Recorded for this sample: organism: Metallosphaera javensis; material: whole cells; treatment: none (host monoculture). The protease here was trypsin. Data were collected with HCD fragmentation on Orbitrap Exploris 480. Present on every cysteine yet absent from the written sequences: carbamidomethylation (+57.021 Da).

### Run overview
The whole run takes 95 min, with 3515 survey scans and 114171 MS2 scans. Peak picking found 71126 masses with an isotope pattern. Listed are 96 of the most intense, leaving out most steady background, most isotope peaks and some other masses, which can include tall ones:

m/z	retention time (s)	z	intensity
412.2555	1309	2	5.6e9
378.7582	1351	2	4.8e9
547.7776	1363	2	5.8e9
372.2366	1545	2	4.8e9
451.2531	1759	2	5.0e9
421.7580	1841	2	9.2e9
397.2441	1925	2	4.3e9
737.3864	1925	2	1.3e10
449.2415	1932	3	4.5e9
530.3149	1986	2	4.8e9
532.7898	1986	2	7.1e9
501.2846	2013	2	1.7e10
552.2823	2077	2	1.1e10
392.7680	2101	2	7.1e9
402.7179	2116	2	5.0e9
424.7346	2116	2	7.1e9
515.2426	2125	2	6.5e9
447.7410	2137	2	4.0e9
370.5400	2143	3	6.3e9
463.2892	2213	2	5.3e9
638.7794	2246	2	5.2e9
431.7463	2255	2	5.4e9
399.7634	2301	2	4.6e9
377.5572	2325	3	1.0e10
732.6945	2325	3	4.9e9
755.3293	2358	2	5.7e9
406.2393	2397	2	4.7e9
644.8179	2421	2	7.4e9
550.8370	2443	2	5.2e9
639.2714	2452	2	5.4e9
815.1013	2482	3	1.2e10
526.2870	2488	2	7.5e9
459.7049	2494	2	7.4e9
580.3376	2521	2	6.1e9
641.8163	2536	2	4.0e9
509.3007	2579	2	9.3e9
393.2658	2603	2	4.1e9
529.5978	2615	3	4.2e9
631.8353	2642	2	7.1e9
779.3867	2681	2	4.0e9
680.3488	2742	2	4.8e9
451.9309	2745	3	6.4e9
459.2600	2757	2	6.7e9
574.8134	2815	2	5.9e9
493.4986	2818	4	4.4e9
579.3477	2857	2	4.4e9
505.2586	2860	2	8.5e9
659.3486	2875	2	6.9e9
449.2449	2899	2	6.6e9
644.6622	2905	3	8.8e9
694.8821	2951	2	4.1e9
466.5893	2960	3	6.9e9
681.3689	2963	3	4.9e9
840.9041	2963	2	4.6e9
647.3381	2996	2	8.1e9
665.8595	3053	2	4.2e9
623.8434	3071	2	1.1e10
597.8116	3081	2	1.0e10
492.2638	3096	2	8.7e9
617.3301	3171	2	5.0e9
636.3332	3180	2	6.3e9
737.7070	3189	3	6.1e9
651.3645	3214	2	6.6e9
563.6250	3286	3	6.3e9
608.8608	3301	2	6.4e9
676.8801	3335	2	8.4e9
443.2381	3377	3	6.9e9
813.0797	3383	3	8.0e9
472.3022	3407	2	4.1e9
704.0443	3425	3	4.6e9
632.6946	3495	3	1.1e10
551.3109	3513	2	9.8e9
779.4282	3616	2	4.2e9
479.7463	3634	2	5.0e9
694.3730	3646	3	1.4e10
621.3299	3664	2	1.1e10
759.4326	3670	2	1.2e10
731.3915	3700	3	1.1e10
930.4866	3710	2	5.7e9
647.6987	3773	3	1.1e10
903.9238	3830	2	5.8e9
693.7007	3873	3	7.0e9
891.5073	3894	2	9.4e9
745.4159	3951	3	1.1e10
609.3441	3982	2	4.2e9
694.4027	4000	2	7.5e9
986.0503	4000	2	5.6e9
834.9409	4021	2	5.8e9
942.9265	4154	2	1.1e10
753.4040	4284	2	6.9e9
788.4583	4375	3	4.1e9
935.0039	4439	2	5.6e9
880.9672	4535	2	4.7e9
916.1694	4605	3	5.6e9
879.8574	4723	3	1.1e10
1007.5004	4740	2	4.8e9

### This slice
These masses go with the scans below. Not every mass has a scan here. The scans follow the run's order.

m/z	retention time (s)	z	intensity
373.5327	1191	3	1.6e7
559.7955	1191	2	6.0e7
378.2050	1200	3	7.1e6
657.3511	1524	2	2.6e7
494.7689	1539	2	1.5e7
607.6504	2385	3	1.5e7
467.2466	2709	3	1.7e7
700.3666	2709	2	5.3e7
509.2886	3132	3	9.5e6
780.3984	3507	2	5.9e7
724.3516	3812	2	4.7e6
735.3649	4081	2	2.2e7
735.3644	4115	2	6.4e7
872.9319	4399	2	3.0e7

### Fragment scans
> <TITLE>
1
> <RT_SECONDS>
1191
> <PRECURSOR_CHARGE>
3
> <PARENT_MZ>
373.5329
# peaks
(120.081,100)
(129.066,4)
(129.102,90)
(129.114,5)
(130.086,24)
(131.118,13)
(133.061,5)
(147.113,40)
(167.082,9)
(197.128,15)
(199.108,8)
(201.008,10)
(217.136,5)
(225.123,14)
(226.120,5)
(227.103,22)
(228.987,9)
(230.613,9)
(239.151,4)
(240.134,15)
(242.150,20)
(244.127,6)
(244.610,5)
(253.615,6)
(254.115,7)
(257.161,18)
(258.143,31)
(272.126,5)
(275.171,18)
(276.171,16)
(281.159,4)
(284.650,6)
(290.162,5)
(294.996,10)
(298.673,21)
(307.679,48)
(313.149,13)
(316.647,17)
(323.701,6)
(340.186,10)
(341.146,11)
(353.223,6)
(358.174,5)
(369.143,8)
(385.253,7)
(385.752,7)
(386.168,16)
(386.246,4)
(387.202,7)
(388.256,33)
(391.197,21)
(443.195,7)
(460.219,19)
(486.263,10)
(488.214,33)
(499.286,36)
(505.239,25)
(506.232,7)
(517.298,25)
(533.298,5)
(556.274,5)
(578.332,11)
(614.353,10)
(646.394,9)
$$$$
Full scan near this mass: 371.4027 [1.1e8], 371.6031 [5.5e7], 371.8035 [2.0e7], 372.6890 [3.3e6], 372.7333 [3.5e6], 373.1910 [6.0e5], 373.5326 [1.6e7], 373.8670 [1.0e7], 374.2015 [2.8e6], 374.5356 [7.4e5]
Top hit: FKDNPELQK (99%)
Annotated peaks: 120.081: immonium F, 129.102: y1-H2O, 130.086: y1-NH3, 147.113: y1, 199.108: int. PE-CO, 227.103: int. PE, 242.150: int. LQ, 244.127: int. KD, 244.610: b4-NH3^2, 257.161: y2-H2O, 258.143: y2-NH3, 275.171: y2, 276.171: b2, 298.673: y5-H2O^2, 307.679: y5^2, 340.186: int. PEL, 341.146: int. NPE, 358.174: int. KDN, 388.256: y3, 391.197: b3, 486.263: y8^2, 488.214: b4-NH3, 499.286: y4-H2O, 505.239: b4, 517.298: y4, 614.353: y5

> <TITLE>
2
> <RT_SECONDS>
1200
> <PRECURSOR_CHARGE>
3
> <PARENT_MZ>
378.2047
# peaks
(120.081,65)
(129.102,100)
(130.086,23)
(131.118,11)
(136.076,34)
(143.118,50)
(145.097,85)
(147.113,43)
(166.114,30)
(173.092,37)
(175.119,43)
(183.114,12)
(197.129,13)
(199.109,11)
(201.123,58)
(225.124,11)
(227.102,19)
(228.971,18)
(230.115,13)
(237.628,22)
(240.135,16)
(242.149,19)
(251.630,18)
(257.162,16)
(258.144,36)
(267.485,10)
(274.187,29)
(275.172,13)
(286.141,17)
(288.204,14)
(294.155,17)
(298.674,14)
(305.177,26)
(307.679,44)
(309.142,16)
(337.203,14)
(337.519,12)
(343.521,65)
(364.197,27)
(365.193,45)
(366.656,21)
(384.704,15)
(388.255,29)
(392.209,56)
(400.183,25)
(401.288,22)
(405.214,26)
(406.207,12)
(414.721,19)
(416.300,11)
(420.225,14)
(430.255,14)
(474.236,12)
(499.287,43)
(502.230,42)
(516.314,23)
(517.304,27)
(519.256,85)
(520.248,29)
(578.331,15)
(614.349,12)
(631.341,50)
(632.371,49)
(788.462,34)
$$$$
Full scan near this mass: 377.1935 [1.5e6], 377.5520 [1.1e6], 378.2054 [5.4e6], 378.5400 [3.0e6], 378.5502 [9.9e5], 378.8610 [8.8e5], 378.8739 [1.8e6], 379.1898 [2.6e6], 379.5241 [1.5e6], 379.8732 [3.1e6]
Compared with scan 1, this peptide measures about 14.02 Da heavier. Shared peaks include that scan's y1, y2, y3, y4, y5 and y5^2. Moved by the same mass: that scan's b3 to 405.214, b4 to 519.256.
Top hit: FK(+14.02)DNPELQK (55%); alternatively FKD(+14.02)NPELQK (35%)
The site of the modification is ambiguous.
Annotated peaks for the first candidate: 120.081: immonium F, 129.102: y1-H2O, 130.086: y1-NH3, 147.113: y1, 257.162: y2-H2O, 258.144: y2-NH3, 275.172: y2, 298.674: y5-H2O^2, 307.679: y5^2, 388.255: y3, 405.214: b3, 499.287: y4-H2O, 502.230: b4-NH3, 517.304: y4, 519.256: b4, 614.349: y5

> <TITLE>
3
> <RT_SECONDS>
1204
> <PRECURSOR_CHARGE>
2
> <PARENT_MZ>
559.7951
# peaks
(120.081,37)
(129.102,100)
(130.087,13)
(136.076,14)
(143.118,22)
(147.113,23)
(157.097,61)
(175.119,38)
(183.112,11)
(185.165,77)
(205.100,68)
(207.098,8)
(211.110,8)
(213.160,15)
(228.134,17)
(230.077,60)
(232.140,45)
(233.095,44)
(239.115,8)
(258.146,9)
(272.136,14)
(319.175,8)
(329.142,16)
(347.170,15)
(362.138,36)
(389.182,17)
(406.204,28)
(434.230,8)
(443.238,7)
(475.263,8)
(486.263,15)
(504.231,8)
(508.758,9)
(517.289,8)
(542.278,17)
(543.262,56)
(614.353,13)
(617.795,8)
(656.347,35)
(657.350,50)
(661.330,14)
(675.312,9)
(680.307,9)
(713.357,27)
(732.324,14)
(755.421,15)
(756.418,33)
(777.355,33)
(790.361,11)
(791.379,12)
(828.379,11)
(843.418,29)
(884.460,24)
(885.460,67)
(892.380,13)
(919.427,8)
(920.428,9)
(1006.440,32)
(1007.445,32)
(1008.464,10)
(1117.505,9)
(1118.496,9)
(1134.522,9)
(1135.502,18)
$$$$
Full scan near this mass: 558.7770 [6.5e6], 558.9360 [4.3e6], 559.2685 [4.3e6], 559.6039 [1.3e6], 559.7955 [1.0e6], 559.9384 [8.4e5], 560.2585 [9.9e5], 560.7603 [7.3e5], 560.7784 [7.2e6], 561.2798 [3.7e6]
Same neutral mass as scan 1, at another charge and at about the same time. Shared peaks include scan 1's y1, y4, y5 and y8^2.
Top hit: FKDNPELQK (90%)
Annotated peaks: 120.081: immonium F, 129.102: y1-H2O, 130.087: y1-NH3, 147.113: y1, 258.146: y2-NH3, 486.263: y8^2, 517.289: y4, 614.353: y5, 843.418: y7
Probable second peptide in the scan: TMEVIHSGSR, charge 2, m/z 558.78; its peaks: 175.119: y1, 233.095: b2, 319.175: y3, 362.138: b3, 406.204: y4, 543.262: y5, 656.347: y6, 755.421: y7, 884.460: y8

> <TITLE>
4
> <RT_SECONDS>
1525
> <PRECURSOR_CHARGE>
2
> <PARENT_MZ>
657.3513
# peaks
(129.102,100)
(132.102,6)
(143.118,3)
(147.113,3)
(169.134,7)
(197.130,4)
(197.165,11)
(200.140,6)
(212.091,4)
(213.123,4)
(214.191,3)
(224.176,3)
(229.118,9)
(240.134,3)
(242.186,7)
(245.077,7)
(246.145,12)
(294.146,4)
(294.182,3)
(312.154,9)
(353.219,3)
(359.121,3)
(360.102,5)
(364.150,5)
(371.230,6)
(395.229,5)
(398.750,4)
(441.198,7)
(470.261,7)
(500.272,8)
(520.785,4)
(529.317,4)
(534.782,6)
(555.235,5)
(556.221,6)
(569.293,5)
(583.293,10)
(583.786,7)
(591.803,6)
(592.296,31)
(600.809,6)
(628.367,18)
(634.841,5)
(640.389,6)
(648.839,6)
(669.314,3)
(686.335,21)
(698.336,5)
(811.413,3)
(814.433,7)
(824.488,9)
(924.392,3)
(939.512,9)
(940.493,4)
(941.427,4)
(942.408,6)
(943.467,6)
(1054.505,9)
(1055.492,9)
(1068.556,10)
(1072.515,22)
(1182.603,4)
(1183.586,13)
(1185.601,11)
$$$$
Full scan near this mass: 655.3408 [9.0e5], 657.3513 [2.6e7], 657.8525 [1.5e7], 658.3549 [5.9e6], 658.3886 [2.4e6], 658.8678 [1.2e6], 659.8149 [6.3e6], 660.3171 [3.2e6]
Top hit: KIEEKPVDENI (99%)
Annotated peaks: 132.102: y1, 169.134: int. PV-CO, 197.130: int. PV, 214.191: a2, 224.176: b2-H2O, 229.118: y2-NH3, 242.186: b2, 245.077: int. DE, 246.145: y2, 312.154: int. PVD, 353.219: b3-H2O, 359.121: int. DEN, 371.230: b3, 441.198: int. PVDE, 470.261: b8^2, 500.272: b4, 534.782: b9^2, 583.293: b10-NH3^2, 591.803: b10^2, 628.367: b5, 648.839: parent-NH3^2, 669.314: y6-NH3, 686.335: y6, 814.433: y7, 824.488: b7, 939.512: b8, 943.467: y8, 1054.505: y9-H2O, 1055.492: y9-NH3, 1068.556: b9, 1072.515: y9, 1182.603: b10, 1185.601: y10

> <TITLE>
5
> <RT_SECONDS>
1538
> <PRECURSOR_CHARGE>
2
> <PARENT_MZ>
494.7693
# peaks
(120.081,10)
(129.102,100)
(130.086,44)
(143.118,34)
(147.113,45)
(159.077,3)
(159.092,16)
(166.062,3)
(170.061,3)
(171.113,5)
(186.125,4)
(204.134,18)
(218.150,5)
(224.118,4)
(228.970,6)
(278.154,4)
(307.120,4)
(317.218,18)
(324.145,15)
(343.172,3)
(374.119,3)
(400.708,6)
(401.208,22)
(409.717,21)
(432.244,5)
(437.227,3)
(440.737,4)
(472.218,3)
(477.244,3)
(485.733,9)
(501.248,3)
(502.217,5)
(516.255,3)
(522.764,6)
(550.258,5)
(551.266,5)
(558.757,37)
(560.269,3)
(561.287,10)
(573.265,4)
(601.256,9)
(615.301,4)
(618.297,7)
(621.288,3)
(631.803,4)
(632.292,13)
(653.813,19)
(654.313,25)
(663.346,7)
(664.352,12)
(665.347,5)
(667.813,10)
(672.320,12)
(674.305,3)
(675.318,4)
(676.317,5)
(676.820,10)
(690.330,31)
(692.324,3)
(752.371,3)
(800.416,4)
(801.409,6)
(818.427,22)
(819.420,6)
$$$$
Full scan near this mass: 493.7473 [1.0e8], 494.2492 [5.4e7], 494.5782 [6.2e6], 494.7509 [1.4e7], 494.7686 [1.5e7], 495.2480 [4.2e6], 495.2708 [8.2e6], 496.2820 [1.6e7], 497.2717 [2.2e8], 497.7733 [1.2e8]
Top hit: GLKEEDLGK (99%)
Annotated peaks: 129.102: y1-H2O, 130.086: y1-NH3, 143.118: a2, 147.113: y1, 171.113: b2, 186.125: y2-H2O, 204.134: y2, 317.218: y3, 374.119: int. EED, 400.708: y7-H2O^2, 401.208: y7-NH3^2, 409.717: y7^2, 432.244: y4, 502.217: int. KEED, 561.287: y5, 654.313: b6-H2O, 672.320: b6, 690.330: y6, 800.416: y7-H2O, 818.427: y7

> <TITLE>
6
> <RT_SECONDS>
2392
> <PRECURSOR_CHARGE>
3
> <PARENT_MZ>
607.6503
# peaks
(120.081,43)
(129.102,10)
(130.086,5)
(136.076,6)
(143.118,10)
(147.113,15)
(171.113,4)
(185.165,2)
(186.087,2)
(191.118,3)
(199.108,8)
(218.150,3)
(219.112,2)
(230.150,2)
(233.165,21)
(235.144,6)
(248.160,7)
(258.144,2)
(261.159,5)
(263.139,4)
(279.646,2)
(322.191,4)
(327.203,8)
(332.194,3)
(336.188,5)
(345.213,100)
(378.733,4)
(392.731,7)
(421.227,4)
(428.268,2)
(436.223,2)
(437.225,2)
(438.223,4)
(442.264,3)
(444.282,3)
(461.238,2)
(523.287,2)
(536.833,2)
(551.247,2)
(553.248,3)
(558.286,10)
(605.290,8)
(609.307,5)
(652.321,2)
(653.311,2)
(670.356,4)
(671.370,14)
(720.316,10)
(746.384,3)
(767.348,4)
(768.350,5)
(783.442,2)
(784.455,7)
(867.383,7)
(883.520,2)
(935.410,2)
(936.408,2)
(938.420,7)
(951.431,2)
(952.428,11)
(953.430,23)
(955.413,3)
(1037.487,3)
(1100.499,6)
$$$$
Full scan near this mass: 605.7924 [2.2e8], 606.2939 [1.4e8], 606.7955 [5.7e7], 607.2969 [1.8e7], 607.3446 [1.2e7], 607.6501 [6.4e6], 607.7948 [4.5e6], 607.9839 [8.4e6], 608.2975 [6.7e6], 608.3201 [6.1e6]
Top hit: MFK(+14.02)HILVAFDGSENAK (85%); alternatively other (15%)
Annotated peaks: 120.081: immonium F, 129.102: y1-H2O, 130.086: y1-NH3, 147.113: y1, 218.150: y2, 279.646: b4^2, 332.194: y3, 336.188: b5^2, 392.731: b6^2, 421.227: b3, 442.264: b7^2, 461.238: y4, 558.286: b4, 605.290: y6, 671.370: b5, 720.316: y7, 784.455: b6, 867.383: y8, 883.520: b7, 938.420: y9, 1037.487: y10

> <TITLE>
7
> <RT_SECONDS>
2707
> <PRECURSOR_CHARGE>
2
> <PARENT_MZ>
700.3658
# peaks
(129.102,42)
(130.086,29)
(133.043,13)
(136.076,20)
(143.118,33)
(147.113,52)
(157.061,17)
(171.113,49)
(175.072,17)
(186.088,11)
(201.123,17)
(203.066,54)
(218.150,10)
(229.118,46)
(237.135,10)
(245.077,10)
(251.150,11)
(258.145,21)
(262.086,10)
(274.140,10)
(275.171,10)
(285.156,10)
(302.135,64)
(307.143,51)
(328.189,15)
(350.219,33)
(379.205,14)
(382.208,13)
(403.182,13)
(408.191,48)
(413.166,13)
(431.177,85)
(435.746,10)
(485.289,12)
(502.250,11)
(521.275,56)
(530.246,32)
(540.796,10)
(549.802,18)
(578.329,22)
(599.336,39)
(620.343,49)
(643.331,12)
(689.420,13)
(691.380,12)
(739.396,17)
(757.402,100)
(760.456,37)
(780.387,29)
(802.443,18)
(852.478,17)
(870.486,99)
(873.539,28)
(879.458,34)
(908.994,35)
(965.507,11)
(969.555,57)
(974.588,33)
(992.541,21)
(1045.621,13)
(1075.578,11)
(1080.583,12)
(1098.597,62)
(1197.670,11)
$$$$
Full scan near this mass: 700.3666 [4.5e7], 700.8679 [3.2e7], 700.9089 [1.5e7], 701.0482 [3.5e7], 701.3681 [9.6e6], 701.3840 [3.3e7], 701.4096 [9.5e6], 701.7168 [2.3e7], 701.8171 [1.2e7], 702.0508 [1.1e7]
Top hit: SDVEVLHVLTCK (99%)
Annotated peaks: 129.102: y1-H2O, 130.086: y1-NH3, 133.043: immonium C(cam), 147.113: y1, 175.072: a2, 201.123: int. VE-CO, 203.066: b2, 229.118: int. VE, 237.135: int. HV, 251.150: int. LH, 262.086: int. TC, 274.140: a3, 302.135: b3, 307.143: y2, 328.189: int. VEV, 350.219: int. VLH, 379.205: y6^2, 403.182: a4, 408.191: y3, 413.166: b4-H2O, 431.177: b4, 435.746: y7^2, 502.250: a5, 521.275: y4, 530.246: b5, 540.796: y9-H2O^2, 549.802: y9^2, 599.336: y10^2, 620.343: y5, 643.331: b6, 739.396: y6-H2O, 757.402: y6, 780.387: b7, 852.478: y7-H2O, 870.486: y7, 879.458: b8, 969.555: y8, 992.541: b9, 1075.578: b10-H2O, 1080.583: y9-H2O, 1098.597: y9, 1197.670: y10
Probable second peptide in the scan: LGANATIATSIAVAK, charge 2, m/z 700.91; its peaks: 171.113: b2, 218.150: y2, 689.420: y7, 760.456: y8, 873.539: y9, 974.588: y10, 1045.621: y11

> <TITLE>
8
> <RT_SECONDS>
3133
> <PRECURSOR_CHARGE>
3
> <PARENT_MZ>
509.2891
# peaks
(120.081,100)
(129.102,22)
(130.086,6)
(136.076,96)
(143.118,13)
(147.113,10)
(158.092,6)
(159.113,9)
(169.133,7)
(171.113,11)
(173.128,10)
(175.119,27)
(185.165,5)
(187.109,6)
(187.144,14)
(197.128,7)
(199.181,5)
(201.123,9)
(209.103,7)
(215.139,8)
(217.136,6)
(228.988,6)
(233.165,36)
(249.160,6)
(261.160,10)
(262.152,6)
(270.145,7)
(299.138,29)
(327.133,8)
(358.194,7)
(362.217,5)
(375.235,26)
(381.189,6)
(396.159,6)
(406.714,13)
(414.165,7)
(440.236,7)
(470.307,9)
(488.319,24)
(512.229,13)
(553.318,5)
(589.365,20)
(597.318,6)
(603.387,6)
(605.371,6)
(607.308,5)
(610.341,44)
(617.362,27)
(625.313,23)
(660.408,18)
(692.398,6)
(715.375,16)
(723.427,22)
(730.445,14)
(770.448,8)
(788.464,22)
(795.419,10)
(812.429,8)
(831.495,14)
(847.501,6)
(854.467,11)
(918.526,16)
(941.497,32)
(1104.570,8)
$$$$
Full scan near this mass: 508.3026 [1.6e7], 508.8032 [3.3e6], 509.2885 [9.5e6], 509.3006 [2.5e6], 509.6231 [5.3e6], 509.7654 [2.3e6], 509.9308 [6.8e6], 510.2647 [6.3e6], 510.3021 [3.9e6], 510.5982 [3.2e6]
Top hit: AHTAMLLGAATILSR (99%)
Annotated peaks: 158.092: y1-NH3, 175.119: y1, 209.103: b2, 262.152: y2, 375.235: y3, 381.189: b4, 470.307: y4-H2O, 488.319: y4, 512.229: b5, 589.365: y5, 597.318: a6, 607.308: b6-H2O, 625.313: b6, 660.408: y6, 770.448: y8-H2O, 788.464: y8, 795.419: b8

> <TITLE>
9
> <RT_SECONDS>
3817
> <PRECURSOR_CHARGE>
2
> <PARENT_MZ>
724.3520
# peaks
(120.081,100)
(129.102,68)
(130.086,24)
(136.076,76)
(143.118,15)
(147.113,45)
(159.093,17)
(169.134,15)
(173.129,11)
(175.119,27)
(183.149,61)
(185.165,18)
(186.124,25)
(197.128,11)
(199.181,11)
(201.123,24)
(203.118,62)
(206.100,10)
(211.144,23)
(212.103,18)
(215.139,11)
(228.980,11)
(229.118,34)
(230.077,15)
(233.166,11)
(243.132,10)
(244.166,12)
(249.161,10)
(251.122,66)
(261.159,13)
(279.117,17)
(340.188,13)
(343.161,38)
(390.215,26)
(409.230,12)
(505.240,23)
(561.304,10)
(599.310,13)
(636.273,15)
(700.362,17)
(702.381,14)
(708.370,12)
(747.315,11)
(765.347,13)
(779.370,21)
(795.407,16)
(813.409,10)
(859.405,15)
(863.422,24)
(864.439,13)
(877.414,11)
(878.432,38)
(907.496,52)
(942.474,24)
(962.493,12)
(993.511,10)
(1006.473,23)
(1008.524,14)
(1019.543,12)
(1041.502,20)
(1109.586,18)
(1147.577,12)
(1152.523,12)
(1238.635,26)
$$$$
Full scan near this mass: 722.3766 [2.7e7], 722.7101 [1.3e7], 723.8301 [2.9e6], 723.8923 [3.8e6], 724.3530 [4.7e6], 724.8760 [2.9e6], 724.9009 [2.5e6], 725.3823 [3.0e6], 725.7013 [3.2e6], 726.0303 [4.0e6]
Top hit: IDNVFSFMM(+15.99)TVK (40%); alternatively IDNVFSFM(+15.99)MTVK (40%); alternatively other (20%)
The site of the modification is ambiguous.
Annotated peaks for the first candidate: 120.081: immonium F, 129.102: y1-H2O, 130.086: y1-NH3, 147.113: y1, 201.123: a2, 229.118: b2, 343.161: b3, 561.304: y5-CH4SO, 708.370: y6-CH4SO, 795.407: y7-CH4SO, 859.405: y7, 942.474: y8-CH4SO, 1006.473: y8

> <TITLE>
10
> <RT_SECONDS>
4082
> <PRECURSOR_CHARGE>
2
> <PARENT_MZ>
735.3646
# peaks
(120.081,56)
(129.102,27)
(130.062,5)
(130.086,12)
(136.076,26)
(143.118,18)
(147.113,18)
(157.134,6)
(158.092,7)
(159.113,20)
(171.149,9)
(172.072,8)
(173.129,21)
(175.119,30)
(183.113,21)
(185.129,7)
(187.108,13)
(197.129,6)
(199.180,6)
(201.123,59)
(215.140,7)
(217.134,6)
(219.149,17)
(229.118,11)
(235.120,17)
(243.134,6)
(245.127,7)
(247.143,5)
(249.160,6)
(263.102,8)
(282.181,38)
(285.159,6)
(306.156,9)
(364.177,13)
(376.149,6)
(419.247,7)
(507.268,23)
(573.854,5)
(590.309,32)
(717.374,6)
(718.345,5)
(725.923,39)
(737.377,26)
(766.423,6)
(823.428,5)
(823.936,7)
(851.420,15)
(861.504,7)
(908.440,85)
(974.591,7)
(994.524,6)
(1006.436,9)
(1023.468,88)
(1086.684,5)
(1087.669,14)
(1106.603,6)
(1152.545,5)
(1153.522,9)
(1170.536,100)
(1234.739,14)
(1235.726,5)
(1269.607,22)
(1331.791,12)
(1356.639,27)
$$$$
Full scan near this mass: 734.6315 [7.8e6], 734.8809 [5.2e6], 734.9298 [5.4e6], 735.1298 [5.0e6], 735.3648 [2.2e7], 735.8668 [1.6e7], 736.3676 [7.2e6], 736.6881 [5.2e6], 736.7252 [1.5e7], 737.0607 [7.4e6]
Top hit: ISVFN(+0.98)GNFGNLMR (99%)
Annotated peaks: 120.081: immonium F, 158.092: y1-NH3, 159.113: int. SV-CO, 172.072: int. GN, 173.129: a2, 175.119: y1, 183.113: b2-H2O, 187.108: int. SV, 201.123: b2, 219.149: int. VF-CO, 247.143: int. VF, 263.102: int. FN(+0.98), 282.181: b3-H2O, 306.156: y2, 419.247: y3, 590.309: y5, 737.377: y6, 851.420: y7, 908.440: y8, 1006.436: y9-NH3, 1023.468: y9, 1170.536: y10, 1269.607: y11, 1356.639: y12

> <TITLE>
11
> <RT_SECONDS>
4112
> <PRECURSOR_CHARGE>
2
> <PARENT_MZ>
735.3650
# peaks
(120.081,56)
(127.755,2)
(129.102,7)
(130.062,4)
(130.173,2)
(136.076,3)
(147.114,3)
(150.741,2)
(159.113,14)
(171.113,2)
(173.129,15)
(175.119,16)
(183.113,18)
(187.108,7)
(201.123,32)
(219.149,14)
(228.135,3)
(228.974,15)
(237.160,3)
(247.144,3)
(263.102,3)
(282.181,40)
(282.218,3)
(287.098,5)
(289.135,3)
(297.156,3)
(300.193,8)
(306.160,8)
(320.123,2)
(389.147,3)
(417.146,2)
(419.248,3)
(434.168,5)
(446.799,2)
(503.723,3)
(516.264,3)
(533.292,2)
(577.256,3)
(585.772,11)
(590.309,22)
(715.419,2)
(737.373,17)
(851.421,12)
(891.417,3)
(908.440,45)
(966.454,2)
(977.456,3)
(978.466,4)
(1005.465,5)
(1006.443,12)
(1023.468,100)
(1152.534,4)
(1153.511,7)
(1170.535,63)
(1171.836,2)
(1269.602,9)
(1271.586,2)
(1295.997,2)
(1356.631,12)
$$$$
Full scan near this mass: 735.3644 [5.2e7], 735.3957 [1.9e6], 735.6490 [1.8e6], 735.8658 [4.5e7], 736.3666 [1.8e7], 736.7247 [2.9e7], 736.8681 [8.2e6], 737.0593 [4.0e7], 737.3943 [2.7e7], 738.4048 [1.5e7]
The same precursor as scan 10 and at about the same time. Recurring here: scan 10's y5, y6, y7, y8, y9, y10, y11 and y12.
Top hit: ISVFN(+0.98)GNFGNLMR (99%)
Annotated peaks: 120.081: immonium F, 159.113: int. SV-CO, 173.129: a2, 175.119: y1, 183.113: b2-H2O, 187.108: int. SV, 201.123: b2, 219.149: int. VF-CO, 228.135: int. NL, 247.144: int. VF, 263.102: int. FN(+0.98), 282.181: b3-H2O, 287.098: int. N(+0.98)GN, 289.135: y2-NH3, 300.193: b3, 306.160: y2, 320.123: int. FN(+0.98)G, 419.248: y3, 434.168: int. FN(+0.98)GN, 503.723: y9-NH3^2, 516.264: y4-NH3, 533.292: y4, 577.256: y10-NH3^2, 585.772: y10^2, 590.309: y5, 737.373: y6, 851.421: y7, 891.417: y8-NH3, 908.440: y8, 1006.443: y9-NH3, 1023.468: y9, 1153.511: y10-NH3, 1170.535: y10, 1269.602: y11, 1356.631: y12

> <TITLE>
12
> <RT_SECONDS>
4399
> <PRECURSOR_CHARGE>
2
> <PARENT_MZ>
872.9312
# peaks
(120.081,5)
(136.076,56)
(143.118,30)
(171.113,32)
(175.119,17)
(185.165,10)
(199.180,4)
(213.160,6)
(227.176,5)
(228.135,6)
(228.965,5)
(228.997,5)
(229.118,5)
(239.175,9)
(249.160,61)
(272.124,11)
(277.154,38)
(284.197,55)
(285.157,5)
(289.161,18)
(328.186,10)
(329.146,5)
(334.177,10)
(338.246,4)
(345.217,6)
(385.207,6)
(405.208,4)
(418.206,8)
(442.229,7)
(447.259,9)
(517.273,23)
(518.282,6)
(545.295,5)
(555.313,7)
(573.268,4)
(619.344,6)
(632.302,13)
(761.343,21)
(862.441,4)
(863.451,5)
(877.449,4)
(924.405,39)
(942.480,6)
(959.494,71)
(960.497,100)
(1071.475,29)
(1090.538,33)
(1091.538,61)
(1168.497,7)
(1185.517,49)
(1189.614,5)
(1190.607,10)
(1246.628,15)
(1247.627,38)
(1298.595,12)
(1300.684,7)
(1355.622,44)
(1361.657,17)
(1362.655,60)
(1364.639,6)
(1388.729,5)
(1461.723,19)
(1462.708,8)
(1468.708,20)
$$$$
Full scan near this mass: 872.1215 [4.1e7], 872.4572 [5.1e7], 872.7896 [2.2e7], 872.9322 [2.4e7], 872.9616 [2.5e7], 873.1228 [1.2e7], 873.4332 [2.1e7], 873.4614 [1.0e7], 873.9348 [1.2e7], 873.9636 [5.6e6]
Top hit: YLLGLNFYEDVEGGR (99%)
Annotated peaks: 120.081: immonium F, 136.076: immonium Y, 175.119: y1, 249.160: a2, 277.154: b2, 284.197: int. LLG, 285.157: int. GLN, 289.161: y3, 418.206: y4, 447.259: b4, 517.273: y5, 632.302: y6, 761.343: y7, 924.405: y8, 1071.475: y9, 1168.497: y10-NH3, 1185.517: y10, 1298.595: y11, 1355.622: y12, 1468.708: y13

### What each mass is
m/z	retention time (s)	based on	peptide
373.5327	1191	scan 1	FKDNPELQK
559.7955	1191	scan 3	FKDNPELQK
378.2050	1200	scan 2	FK(+14.02)DNPELQK (site uncertain)
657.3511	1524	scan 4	KIEEKPVDENI
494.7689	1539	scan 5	GLKEEDLGK
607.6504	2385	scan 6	MFK(+14.02)HILVAFDGSENAK
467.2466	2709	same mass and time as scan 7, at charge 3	SDVEVLHVLTCK
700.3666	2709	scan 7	SDVEVLHVLTCK
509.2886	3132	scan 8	AHTAMLLGAATILSR
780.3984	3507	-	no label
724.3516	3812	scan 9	IDNVFSFMM(+15.99)TVK (only a guess)
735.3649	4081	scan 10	ISVFN(+0.98)GNFGNLMR
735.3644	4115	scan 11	ISVFN(+0.98)GNFGNLMR
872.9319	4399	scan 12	YLLGLNFYEDVEGGR